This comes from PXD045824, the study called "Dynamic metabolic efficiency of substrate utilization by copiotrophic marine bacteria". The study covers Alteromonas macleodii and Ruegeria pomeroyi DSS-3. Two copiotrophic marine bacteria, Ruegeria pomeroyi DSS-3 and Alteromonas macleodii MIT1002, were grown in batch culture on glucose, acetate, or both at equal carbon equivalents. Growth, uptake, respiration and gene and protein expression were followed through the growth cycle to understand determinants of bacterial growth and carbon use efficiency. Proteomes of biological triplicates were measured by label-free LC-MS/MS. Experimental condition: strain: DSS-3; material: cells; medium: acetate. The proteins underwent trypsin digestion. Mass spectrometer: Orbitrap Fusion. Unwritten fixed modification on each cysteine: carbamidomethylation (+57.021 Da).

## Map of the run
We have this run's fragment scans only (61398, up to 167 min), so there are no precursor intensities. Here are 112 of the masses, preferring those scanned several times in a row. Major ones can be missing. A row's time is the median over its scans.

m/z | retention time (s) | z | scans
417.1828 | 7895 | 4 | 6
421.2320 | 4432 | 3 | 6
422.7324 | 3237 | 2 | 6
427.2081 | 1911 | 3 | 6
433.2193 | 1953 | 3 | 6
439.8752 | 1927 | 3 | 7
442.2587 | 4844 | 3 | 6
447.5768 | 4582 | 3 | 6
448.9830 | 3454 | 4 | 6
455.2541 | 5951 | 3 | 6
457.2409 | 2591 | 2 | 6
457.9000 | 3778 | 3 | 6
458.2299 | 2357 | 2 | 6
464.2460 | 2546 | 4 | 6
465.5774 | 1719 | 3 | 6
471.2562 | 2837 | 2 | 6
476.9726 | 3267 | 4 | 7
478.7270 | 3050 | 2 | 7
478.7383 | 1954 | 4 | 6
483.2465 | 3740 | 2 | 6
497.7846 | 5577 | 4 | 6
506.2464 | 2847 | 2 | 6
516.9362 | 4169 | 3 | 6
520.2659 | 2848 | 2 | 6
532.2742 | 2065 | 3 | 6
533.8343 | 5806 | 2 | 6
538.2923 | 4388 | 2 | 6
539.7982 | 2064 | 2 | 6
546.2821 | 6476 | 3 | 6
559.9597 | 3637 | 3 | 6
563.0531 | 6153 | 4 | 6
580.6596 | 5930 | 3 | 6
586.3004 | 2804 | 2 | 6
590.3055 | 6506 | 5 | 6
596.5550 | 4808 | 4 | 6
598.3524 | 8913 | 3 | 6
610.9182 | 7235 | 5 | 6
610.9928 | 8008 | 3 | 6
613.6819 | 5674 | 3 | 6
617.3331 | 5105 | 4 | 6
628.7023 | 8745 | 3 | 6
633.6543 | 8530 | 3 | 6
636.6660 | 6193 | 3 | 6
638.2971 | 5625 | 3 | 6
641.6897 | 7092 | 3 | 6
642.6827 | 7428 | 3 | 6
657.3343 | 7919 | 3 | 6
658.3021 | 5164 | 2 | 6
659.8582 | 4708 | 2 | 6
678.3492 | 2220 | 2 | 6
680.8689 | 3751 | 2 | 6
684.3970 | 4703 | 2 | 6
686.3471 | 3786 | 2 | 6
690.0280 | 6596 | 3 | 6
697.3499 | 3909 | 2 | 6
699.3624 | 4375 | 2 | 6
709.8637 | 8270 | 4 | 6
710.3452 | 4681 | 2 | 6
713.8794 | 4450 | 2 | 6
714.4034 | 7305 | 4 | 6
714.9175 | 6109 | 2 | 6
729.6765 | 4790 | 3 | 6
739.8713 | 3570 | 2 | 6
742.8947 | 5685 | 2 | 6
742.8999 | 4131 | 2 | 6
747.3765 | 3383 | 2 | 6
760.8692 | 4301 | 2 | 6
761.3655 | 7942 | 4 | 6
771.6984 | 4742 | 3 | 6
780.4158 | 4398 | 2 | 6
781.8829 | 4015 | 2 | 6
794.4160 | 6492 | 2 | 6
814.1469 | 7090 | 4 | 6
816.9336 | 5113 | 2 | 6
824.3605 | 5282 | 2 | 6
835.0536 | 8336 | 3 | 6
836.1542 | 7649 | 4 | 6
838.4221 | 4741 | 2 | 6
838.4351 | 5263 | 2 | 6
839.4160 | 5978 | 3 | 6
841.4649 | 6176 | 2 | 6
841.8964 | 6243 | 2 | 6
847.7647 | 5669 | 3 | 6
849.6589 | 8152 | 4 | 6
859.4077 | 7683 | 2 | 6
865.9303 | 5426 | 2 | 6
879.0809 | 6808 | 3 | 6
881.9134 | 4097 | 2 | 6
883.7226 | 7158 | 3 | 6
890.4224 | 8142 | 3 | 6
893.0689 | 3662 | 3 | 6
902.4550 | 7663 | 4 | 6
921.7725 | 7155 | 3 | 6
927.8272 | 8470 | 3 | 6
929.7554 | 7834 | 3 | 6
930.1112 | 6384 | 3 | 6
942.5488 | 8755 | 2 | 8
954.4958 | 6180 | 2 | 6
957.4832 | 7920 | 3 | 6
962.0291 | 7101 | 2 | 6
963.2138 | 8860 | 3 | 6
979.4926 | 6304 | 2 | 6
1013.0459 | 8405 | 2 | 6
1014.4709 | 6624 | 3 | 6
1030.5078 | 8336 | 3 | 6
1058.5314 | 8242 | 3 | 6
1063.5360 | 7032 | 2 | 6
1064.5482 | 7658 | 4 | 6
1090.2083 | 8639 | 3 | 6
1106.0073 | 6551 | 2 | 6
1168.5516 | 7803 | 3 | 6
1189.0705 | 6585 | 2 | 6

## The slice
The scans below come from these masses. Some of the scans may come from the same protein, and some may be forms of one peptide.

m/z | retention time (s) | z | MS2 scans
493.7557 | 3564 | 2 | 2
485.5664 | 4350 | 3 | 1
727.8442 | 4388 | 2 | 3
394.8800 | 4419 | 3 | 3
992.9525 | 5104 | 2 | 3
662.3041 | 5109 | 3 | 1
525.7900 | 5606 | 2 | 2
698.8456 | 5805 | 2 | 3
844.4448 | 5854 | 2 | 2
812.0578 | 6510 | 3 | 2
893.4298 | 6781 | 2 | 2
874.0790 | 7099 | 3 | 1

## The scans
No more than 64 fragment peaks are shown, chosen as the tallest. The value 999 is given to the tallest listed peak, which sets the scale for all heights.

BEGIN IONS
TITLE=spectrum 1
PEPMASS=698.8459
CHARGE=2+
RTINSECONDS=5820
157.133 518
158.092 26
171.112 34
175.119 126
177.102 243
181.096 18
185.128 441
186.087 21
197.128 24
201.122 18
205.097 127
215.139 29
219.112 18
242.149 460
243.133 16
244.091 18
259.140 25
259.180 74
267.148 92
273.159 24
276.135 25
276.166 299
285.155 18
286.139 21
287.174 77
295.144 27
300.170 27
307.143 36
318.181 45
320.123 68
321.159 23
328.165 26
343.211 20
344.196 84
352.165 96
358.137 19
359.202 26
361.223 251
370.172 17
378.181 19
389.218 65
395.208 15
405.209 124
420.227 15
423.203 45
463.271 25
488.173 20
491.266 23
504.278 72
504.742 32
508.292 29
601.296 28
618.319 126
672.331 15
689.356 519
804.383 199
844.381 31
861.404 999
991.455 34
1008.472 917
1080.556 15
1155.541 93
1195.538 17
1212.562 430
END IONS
Ion assignments: 175.12 is y1 +R; 276.17 is y2 +T; 405.21 is y3 +E; 504.28 is y4 +V; 618.32 is y5 +N; 689.36 is y6 +A; 804.38 is y7 +D; 861.40 is y8 +G; 1008.47 is y9 +F; 504.74 is y9++; 1155.54 is y10 +F; 1212.56 is y11 +G; 185.13 is b2 +AL; 242.15 is b3 +G; 389.22 is b4 +F; 158.09 is y1-NH3; 259.14 is y2-NH3; 601.30 is y5-NH3; 672.33 is y6-NH3; 844.38 is y8-NH3; 991.46 is y9-NH3; 1195.54 is y11-NH3; 157.13 is a2; 361.22 is a4; 171.11 is internal LG; 177.10 is internal GF-CO; 186.09 is internal AN; 205.10 is internal GF; 244.09 is internal GDA; 267.15 is internal FF-CO; 285.16 is internal ANV; 295.14 is internal FF; 318.18 is internal LGF; 320.12 is internal FGD; 352.17 is internal GFF; 358.14 is internal GDAN
Ranking:
#1 ALGFFGDANVETR, 99%
Protein: Outer membrane protein assembly factor BamA (bamA, Q5LSU6)

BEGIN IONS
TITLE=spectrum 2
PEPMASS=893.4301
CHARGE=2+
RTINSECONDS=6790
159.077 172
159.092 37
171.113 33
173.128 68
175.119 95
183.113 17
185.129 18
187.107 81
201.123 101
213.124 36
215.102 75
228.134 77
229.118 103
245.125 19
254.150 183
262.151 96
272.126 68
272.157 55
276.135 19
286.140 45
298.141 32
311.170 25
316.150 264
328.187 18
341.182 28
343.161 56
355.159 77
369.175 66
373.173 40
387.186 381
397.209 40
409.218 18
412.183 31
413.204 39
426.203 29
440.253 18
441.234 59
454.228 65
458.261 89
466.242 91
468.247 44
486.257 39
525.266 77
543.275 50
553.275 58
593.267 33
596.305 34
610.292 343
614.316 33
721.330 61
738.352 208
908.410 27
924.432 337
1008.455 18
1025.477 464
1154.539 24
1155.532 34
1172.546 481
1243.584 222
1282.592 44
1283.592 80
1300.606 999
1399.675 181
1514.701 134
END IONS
Ion assignments: 175.12 is y1 +R; 262.15 is y2 +S; 409.22 is y3 +F; 466.24 is y4 +G; 553.28 is y5 +S; 610.29 is y6 +G; 738.35 is y7 +Q; 924.43 is y8 +W; 1025.48 is y9 +T; 1172.55 is y10 +F; 1243.58 is y11 +A; 1300.61 is y12 +G; 1399.68 is y13 +V; 1514.70 is y14 +D; 159.08 is b2 +AS; 272.16 is b3 +L; 387.19 is b4 +D; 486.26 is b5 +V; 543.28 is b6 +G; 614.32 is b7 +A; 245.13 is y2-NH3; 593.27 is y6-NH3; 721.33 is y7-NH3; 1008.46 is y9-NH3; 1154.54 is y10-H2O; 1155.53 is y10-NH3; 1282.59 is y12-H2O; 1283.59 is y12-NH3; 254.15 is b3-H2O; 369.18 is b4-H2O; 468.25 is b5-H2O; 525.27 is b6-H2O; 596.31 is b7-H2O; 458.26 is a5; 173.13 is internal SL-CO; 183.11 is internal SL-H2O; 187.11 is internal DV-CO; 201.12 is internal SL; 215.10 is internal DV; 228.13 is internal VGA; 229.12 is internal LD; 272.13 is internal DVG; 276.14 is internal GAF; 298.14 is internal SLD-H2O; 316.15 is internal SLD; 328.19 is internal LDV; 343.16 is internal DVGA; 159.09 is immonium W
Ranking:
#1 ASLDVGAFTWQGSGFSR, 99%
Protein: Outer membrane protein assembly factor BamA (bamA, Q5LSU6)

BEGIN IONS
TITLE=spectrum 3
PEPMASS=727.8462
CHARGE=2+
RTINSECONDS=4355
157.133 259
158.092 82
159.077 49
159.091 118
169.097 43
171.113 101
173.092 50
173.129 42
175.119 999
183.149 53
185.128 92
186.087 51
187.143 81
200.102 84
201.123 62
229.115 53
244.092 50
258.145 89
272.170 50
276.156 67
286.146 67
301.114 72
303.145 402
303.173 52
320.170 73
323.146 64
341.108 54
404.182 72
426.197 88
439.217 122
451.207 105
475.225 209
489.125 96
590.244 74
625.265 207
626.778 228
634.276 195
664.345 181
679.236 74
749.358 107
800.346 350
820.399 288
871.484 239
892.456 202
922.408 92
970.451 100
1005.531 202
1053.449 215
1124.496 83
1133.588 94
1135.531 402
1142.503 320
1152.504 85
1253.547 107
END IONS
Ion assignments: 175.12 is y1 +R; 303.17 is y2 +Q; 749.36 is y6; 820.40 is y7 +A; 475.23 is y8++ +E; 1135.53 is y9 +W; 320.17 is b2 +YR; 922.41 is b7; 1053.45 is b8 +M; 1152.50 is b9 +V; 158.09 is y1-NH3; 286.15 is y2-NH3; 303.15 is b2-NH3; 159.08 is internal AS; 159.09 is immonium W
Ranking:
#1 YRWEASEMVQR, 99%
Protein: Outer membrane protein assembly factor BamA (bamA, Q5LSU6)
Probable second peptide in the scan: LAQGDGITEMYEK, charge 2, m/z 727.84; its peaks: 185.13 is b2; 276.16 is y2; 439.22 is y3; 800.35 is y6; 970.45 is y8; 1142.50 is y10

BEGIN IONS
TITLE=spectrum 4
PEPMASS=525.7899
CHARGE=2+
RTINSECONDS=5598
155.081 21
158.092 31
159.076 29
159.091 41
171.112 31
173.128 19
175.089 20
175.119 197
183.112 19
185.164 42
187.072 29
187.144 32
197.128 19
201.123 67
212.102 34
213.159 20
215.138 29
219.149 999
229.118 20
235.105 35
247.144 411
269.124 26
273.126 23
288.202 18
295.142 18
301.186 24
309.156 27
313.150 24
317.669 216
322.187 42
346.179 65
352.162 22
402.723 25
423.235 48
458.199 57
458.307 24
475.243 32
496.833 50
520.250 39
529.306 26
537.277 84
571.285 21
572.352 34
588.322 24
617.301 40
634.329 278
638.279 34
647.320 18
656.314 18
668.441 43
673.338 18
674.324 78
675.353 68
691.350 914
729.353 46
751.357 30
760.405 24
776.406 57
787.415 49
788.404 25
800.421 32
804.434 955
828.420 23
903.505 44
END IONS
Ion assignments: 175.12 is y1 +R; 322.19 is y2 +F; 423.24 is y3 +T; 537.28 is y4 +N; 634.33 is y5 +P; 317.67 is y5++; 691.35 is y6 +G; 346.18 is y6++; 804.43 is y7 +I; 402.72 is y7++; 903.51 is y8 +V; 247.14 is b2 +FV; 158.09 is y1-NH3; 520.25 is y4-NH3; 617.30 is y5-NH3; 309.16 is y5-NH3++; 673.34 is y6-H2O; 674.32 is y6-NH3; 787.42 is y7-NH3; 219.15 is a2; 155.08 is internal GP; 171.11 is internal IG; 185.16 is internal VI-CO; 212.10 is internal PN; 213.16 is internal VI; 269.12 is internal GPN; 295.14 is internal PNT-H2O; 313.15 is internal PNT
Ranking:
#1 FVIGPNTFR, 99%
Protein: Outer membrane protein assembly factor BamA (bamA, Q5LSU6)

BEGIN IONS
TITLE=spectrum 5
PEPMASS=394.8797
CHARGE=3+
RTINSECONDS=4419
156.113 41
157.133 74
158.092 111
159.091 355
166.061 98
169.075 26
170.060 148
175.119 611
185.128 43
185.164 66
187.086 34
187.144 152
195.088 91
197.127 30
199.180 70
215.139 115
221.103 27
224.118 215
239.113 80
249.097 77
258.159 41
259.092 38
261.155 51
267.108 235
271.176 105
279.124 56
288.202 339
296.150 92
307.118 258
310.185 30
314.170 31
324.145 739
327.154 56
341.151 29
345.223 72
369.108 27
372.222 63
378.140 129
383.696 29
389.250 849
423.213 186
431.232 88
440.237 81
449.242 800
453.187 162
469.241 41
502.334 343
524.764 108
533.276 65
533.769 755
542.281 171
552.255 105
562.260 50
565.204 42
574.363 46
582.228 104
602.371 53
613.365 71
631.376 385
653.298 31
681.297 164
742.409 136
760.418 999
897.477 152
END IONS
Ion assignments: 175.12 is y1 +R; 288.20 is y2 +L; 389.25 is y3 +T; 502.33 is y4 +I; 631.38 is y5 +E; 760.42 is y6 +E; 897.48 is y7 +H; 449.24 is y7++; 542.28 is y8++ +W; 423.21 is b3 +VWH; 552.26 is b4 +E; 681.30 is b5 +E; 341.15 is b5++; 158.09 is y1-NH3; 271.18 is y2-NH3; 372.22 is y3-NH3; 613.37 is y5-H2O; 742.41 is y6-H2O; 440.24 is y7-H2O++; 533.28 is y8-H2O++; 533.77 is y8-NH3++; 258.16 is a2; 653.30 is a5; 187.14 is internal IT-CO; 197.13 is internal IT-H2O; 215.14 is internal IT; 239.11 is internal HE-CO; 249.10 is internal HE-H2O; 259.09 is internal EE; 267.11 is internal HE; 296.15 is internal WH-CO; 324.15 is internal WH; 453.19 is internal WHE; 582.23 is internal WHEE; 159.09 is immonium W
Ranking:
#1 VWHEEITLR, 99%
Protein: Outer membrane protein assembly factor BamA (bamA, Q5LSU6)

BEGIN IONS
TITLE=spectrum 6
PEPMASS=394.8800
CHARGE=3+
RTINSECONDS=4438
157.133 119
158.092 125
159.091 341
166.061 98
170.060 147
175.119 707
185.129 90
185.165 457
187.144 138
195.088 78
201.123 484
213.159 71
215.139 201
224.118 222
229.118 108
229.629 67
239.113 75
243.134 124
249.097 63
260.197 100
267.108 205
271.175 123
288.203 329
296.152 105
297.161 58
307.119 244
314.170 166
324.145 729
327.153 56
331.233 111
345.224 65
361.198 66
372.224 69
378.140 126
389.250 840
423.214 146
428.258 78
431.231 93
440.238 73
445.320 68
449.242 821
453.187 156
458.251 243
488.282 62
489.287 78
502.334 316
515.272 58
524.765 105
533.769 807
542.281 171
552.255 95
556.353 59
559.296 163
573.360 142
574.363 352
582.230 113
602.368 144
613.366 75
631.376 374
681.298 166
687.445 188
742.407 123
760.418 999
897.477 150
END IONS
The same precursor as scan 5 and at about the same time. The peaks in common include scan 5's y2, y3, y4, y5, y6, y7, y7++ and y8++.
Ion assignments: 175.12 is y1 +R; 288.20 is y2 +L; 389.25 is y3 +T; 502.33 is y4 +I; 631.38 is y5 +E; 760.42 is y6 +E; 897.48 is y7 +H; 449.24 is y7++; 542.28 is y8++ +W; 423.21 is b3 +VWH; 552.26 is b4 +E; 681.30 is b5 +E; 158.09 is y1-NH3; 271.18 is y2-NH3; 372.22 is y3-NH3; 613.37 is y5-H2O; 742.41 is y6-H2O; 440.24 is y7-H2O++; 533.77 is y8-NH3++; 187.14 is internal IT-CO; 215.14 is internal IT; 239.11 is internal HE-CO; 243.13 is internal EI; 249.10 is internal HE-H2O; 267.11 is internal HE; 296.15 is internal WH-CO; 324.15 is internal WH; 453.19 is internal WHE; 582.23 is internal WHEE; 159.09 is immonium W
Ranking:
#1 VWHEEITLR, 99%
Protein: Outer membrane protein assembly factor BamA (bamA, Q5LSU6)

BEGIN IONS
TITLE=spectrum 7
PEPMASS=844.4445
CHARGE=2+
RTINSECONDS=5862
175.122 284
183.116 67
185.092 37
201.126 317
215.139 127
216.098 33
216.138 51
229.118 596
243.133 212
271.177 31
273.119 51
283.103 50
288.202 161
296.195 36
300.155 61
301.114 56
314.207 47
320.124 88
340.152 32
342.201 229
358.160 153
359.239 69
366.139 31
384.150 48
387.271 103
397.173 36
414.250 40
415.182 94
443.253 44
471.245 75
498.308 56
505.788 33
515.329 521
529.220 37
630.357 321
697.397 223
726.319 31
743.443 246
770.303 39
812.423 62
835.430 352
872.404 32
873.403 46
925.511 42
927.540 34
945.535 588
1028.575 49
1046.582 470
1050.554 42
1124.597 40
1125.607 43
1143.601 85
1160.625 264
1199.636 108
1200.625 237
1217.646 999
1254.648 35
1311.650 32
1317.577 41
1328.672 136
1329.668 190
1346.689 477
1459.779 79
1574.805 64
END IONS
Ion assignments: 288.20 is y2 +IR; 387.27 is y3 +V; 515.33 is y4 +Q; 630.36 is y5 +D; 743.44 is y6 +L; 945.54 is y8 +TT; 1046.58 is y9 +T; 1160.63 is y10 +N; 1217.65 is y11 +G; 1346.69 is y12 +E; 1459.78 is y13 +I; 1574.81 is y14 +D; 229.12 is b2 +ID; 342.20 is b3 +I; 471.25 is b4 +E; 271.18 is y2-NH3; 498.31 is y4-NH3; 1028.58 is y9-H2O; 1143.60 is y10-NH3; 1199.64 is y11-H2O; 1200.63 is y11-NH3; 1328.67 is y12-H2O; 1329.67 is y12-NH3; 314.21 is a3; 215.14 is internal TL; 216.10 is internal NT; 243.13 is internal IE; 273.12 is internal GNT; 283.10 is internal EGN-H2O; 300.16 is internal IEG; 301.11 is internal EGN; 340.15 is internal DIE-H2O; 358.16 is internal DIE; 415.18 is internal DIEG
Ranking:
#1 IDIEGNTTTLDQVIR, 99%
Protein: Outer membrane protein assembly factor BamA (bamA, Q5LSU6)
Probable second peptide in the scan: EMTDHGVLGYVDYSKPYTDAIR, charge 3, m/z 844.07; its peaks: 359.24 is y3; 835.43 is y7; 1050.55 is y9; 1317.58 is b12

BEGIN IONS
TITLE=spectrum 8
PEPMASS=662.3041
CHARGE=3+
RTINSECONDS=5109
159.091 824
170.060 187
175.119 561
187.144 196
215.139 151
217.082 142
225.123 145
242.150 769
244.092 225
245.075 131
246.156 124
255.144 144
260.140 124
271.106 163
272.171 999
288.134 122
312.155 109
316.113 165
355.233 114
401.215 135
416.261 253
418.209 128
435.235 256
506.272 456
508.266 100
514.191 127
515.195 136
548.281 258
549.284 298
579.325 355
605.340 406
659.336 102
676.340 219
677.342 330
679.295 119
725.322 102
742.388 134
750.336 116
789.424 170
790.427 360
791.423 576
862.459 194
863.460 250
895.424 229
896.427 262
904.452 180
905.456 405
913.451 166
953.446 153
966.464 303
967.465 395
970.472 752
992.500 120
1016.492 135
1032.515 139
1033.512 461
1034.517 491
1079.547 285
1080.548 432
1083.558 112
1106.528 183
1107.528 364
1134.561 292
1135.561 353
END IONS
Ion assignments: 175.12 is y1 +R; 246.16 is y2 +A; 416.26 is y4 +AV; 579.33 is y5 +Y; 742.39 is y6 +Y; 913.45 is y8 +GN; 970.47 is y9 +G; 1083.56 is y10 +I; 244.09 is b2 +DQ; 896.43 is y8-NH3; 953.45 is y9-NH3
Ranking:
#1 DQSNGVDDAIGGNYYAVAR, 99%
Protein: Outer membrane protein assembly factor BamA (bamA, Q5LSU6)

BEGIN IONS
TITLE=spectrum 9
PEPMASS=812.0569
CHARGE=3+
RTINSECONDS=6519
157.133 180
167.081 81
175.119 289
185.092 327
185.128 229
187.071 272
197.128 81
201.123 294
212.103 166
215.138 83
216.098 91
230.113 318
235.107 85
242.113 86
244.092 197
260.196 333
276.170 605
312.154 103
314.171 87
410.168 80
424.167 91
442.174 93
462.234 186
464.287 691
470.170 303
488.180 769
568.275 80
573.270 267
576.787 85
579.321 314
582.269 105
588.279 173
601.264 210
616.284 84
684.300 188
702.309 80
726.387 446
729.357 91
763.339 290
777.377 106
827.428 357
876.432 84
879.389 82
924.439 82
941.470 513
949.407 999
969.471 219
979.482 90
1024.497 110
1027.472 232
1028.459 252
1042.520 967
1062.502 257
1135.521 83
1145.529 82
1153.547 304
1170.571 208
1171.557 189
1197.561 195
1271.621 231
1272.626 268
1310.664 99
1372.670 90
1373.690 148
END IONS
Ion assignments: 260.20 is y2 +IK; 464.29 is y4 +GF; 726.39 is y6 +FD; 827.43 is y7 +T; 941.47 is y8 +N; 1042.52 is y9 +T; 1170.57 is y10 +Q; 1271.62 is y11 +T; 1372.67 is y12 +T; 187.07 is b2 +AD; 462.23 is b4 +FK; 949.41 is b9; 1062.50 is b10 +I; 582.27 is b11++ +T; 924.44 is y8-NH3; 1024.50 is y9-H2O; 1153.55 is y10-NH3; 576.79 is y10-H2O++; 1145.53 is b11-H2O; 573.27 is b11-H2O++; 1135.52 is b21-H2O++; 197.13 is internal IT-H2O; 212.10 is internal TQ-H2O; 215.14 is internal IT; 216.10 is internal TN; 230.11 is internal TQ; 242.11 is internal PGS; 276.17 is internal FK; 488.18 is internal PGSMD; 601.26 is internal PGSMDI; 1272.63 is y11 iso1
Ranking:
#1 ADFKPGSMDITTQTNTFDGFIK, 99%
Protein: Cytochrome c oxidase, subunit IV domain protein (SPO0303, Q5LX95)

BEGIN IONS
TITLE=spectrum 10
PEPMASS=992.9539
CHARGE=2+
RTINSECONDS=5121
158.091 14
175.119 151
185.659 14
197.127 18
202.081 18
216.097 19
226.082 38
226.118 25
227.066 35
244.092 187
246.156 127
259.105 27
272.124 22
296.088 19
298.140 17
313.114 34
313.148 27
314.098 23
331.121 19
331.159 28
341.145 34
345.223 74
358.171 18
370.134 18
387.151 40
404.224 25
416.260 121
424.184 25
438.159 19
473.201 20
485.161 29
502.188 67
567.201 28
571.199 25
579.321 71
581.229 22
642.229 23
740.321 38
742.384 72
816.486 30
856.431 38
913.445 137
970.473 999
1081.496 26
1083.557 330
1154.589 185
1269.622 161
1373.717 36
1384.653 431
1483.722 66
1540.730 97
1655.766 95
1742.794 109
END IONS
Same neutral mass as scan 8, at another charge and at about the same time. The peaks in common include scan 8's y1, y2, y4, y5, y6, y8, y9 and y10.
Ion assignments: 175.12 is y1 +R; 246.16 is y2 +A; 345.22 is y3 +V; 416.26 is y4 +A; 579.32 is y5 +Y; 742.38 is y6 +Y; 856.43 is y7 +N; 913.45 is y8 +G; 970.47 is y9 +G; 1083.56 is y10 +I; 1154.59 is y11 +A; 1269.62 is y12 +D; 1384.65 is y13 +D; 1483.72 is y14 +V; 1540.73 is y15 +G; 244.09 is b2 +DQ; 331.12 is b3 +S; 502.19 is b5 +NG; 158.09 is y1-NH3; 226.08 is b2-H2O; 227.07 is b2-NH3; 313.11 is b3-H2O; 314.10 is b3-NH3; 485.16 is b5-NH3; 216.10 is a2; 202.08 is internal SN; 259.11 is internal SNG; 272.12 is internal GVD; 358.17 is internal SNGV; 387.15 is internal GVDD
Ranking:
#1 DQSNGVDDAIGGNYYAVAR, 99%
Protein: Outer membrane protein assembly factor BamA (bamA, Q5LSU6)

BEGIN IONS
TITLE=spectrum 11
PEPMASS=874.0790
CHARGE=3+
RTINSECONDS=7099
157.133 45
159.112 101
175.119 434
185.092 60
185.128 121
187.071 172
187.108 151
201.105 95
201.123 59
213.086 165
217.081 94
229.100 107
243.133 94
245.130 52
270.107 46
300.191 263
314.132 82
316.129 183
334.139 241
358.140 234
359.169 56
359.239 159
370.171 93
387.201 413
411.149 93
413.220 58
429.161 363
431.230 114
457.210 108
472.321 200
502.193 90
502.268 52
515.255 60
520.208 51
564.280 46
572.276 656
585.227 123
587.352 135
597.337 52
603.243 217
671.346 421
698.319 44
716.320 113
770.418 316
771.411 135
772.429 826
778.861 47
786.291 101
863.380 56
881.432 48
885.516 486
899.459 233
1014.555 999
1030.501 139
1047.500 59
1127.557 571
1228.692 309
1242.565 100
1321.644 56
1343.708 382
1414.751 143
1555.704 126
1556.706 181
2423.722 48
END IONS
Ion assignments: 175.12 is y1 +R; 387.20 is y3 +PD; 515.26 is y4 +Q; 572.28 is y5 +G; 671.35 is y6 +V; 770.42 is y7 +V; 899.46 is y8 +E; 1030.50 is y9 +M; 1127.56 is y10 +P; 564.28 is y10++; 1242.57 is y11 +D; 1555.70 is y14 +PDT; 187.11 is b2 +SV; 300.19 is b3 +I; 431.23 is b4 +M; 370.17 is y3-NH3; 881.43 is y8-H2O; 413.22 is b4-H2O; 597.34 is b6-H2O; 1047.50 is b10-H2O; 159.11 is a2; 314.13 is internal PDT; 358.14 is internal PME; 429.16 is internal PDTD; 457.21 is internal PMEV; 1556.71 is y14 iso1
Ranking:
#1 SVIMLAESYAPDTDPMEVVGQPDR, 99%
Protein: Epoxyqueuosine reductase (queG, Q5LM00)
Probable second peptide in the scan: EGFADTIELGQDIALR, charge 2, m/z 874.45; its peaks: 187.07 is b2; 334.14 is b3; 359.24 is y3; 472.32 is y4; 587.35 is y5; 772.43 is y7; 863.38 is b8; 885.52 is y8; 1014.56 is y9; 1228.69 is y11; 1343.71 is y12; 1414.75 is y13

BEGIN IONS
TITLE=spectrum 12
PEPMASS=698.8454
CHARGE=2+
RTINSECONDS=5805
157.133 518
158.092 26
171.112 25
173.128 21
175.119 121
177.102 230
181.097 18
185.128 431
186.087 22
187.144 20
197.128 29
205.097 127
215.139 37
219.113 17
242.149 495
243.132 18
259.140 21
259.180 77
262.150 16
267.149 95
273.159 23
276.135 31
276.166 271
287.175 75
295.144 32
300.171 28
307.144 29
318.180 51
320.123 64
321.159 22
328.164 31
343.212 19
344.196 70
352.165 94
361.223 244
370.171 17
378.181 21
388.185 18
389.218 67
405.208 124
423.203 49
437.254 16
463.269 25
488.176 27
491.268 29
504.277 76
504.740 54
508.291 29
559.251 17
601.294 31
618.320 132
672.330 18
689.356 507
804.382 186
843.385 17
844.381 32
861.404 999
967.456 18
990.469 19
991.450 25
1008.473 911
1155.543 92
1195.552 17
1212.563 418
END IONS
The same precursor as scan 1 and at about the same time. Shared peaks include scan 1's y5, y6, y7, y8, y9, y9++, y10 and y11.
Ion assignments: 175.12 is y1 +R; 276.17 is y2 +T; 405.21 is y3 +E; 504.28 is y4 +V; 618.32 is y5 +N; 689.36 is y6 +A; 804.38 is y7 +D; 861.40 is y8 +G; 1008.47 is y9 +F; 504.74 is y9++; 1155.54 is y10 +F; 1212.56 is y11 +G; 185.13 is b2 +AL; 242.15 is b3 +G; 389.22 is b4 +F; 158.09 is y1-NH3; 259.14 is y2-NH3; 388.19 is y3-NH3; 601.29 is y5-NH3; 672.33 is y6-NH3; 844.38 is y8-NH3; 990.47 is y9-H2O; 991.45 is y9-NH3; 157.13 is a2; 361.22 is a4; 171.11 is internal LG; 177.10 is internal GF-CO; 186.09 is internal AN; 205.10 is internal GF; 267.15 is internal FF-CO; 295.14 is internal FF; 318.18 is internal LGF; 320.12 is internal FGD; 352.17 is internal GFF
Ranking:
#1 ALGFFGDANVETR, 99%
Protein: Outer membrane protein assembly factor BamA (bamA, Q5LSU6)

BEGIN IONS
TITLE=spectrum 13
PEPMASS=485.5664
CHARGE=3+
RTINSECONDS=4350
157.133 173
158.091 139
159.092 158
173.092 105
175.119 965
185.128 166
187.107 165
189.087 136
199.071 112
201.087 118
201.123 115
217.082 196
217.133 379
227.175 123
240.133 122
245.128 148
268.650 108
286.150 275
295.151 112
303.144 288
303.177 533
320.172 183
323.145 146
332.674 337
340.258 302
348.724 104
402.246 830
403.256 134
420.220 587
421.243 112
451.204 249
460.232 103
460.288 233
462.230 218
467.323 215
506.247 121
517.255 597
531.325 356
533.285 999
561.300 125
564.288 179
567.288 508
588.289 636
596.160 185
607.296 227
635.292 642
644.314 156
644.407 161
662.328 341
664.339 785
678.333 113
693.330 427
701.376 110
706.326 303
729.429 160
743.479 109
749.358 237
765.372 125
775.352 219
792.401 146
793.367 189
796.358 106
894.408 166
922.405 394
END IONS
Same neutral mass as scan 3, at another charge and at about the same time. Shared peaks include scan 3's b2, b7, y1, y2 and y6.
Ion assignments: 175.12 is y1 +R; 303.18 is y2 +Q; 402.25 is y3 +V; 533.29 is y4 +M; 662.33 is y5 +E; 749.36 is y6 +S; 320.17 is b2 +YR; 506.25 is b3 +W; 635.29 is b4 +E; 706.33 is b5 +A; 793.37 is b6 +S; 922.41 is b7 +E; 158.09 is y1-NH3; 286.15 is y2-NH3; 644.31 is y5-H2O; 303.14 is b2-NH3; 775.35 is b6-H2O; 607.30 is a4; 678.33 is a5; 765.37 is a6; 894.41 is a7; 173.09 is internal EA-CO; 189.09 is internal SE-CO; 199.07 is internal SE-H2O; 201.09 is internal EA; 217.08 is internal SE; 159.09 is immonium W
Ranking:
#1 YRWEASEMVQR, 99%
Protein: Outer membrane protein assembly factor BamA (bamA, Q5LSU6)
Probable second peptide in the scan: AGGHQIEVPFTSGR, charge 3, m/z 485.92; its peaks: 323.15 is b4; 420.22 is y4; 451.20 is b5; 564.29 is b6; 567.29 is y5; 664.34 is y6; 693.33 is b7; 792.40 is b8

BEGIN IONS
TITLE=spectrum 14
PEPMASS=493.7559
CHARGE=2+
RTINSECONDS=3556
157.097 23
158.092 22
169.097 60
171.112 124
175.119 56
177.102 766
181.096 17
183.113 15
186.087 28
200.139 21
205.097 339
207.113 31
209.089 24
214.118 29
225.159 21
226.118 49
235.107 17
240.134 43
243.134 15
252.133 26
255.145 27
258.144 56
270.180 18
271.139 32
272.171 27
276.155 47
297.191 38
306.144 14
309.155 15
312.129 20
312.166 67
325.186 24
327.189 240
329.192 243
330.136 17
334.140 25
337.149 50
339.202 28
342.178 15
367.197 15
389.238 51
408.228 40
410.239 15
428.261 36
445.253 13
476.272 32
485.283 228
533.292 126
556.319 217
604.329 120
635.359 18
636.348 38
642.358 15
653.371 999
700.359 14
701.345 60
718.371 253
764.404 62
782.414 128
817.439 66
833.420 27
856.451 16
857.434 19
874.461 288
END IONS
Ion assignments: 175.12 is y1 +R; 272.17 is y2 +P; 329.19 is y3 +G; 428.26 is y4 +V; 485.28 is y5 +G; 556.32 is y6 +A; 653.37 is y7 +P; 327.19 is y7++; 782.41 is y8 +E; 205.10 is b2 +GF; 334.14 is b3 +E; 158.09 is y1-NH3; 255.15 is y2-NH3; 312.17 is y3-NH3; 636.35 is y7-NH3; 764.40 is y8-H2O; 177.10 is a2; 306.14 is a3; 157.10 is internal GV; 169.10 is internal PA; 214.12 is internal GVG; 226.12 is internal PAG; 325.19 is internal PAGV
Ranking:
#1 GFEPAGVGPR, 99%
Protein: Outer membrane protein assembly factor BamA (bamA, Q5LSU6)
Probable second peptide in the scan: IGVNAGSLEK, charge 2, m/z 494.28; its peaks: 171.11 is b2; 270.18 is b3; 276.16 is y2; 389.24 is y3; 476.27 is y4; 533.29 is y5; 604.33 is y6; 718.37 is y7; 817.44 is y8; 874.46 is y9

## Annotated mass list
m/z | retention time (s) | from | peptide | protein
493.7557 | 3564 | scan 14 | GFEPAGVGPR | bamA
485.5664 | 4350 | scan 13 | YRWEASEMVQR | bamA
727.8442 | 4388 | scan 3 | YRWEASEMVQR | bamA
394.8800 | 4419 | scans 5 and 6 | VWHEEITLR | bamA
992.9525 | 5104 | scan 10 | DQSNGVDDAIGGNYYAVAR | bamA
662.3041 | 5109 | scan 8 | DQSNGVDDAIGGNYYAVAR | bamA
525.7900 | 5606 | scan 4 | FVIGPNTFR | bamA
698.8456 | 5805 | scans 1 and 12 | ALGFFGDANVETR | bamA
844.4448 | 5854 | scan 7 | IDIEGNTTTLDQVIR | bamA
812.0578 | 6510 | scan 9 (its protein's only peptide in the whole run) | ADFKPGSMDITTQTNTFDGFIK | Cytochrome c oxidase, subunit IV domain protein (Q5LX95) (rests on one peptide)
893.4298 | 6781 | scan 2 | ASLDVGAFTWQGSGFSR | bamA
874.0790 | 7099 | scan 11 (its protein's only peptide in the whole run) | SVIMLAESYAPDTDPMEVVGQPDR | queG (rests on one peptide)

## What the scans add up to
- Scans 1, 2, 3, 4, 5, 6, 7, 8, 10, 12, 13 and 14: 8 peptides of Outer membrane protein assembly factor BamA (bamA, Q5LSU6). These scans cover residues 374-388, 413-425, 547-557, 630-655 and 660-697 of its 787 residues.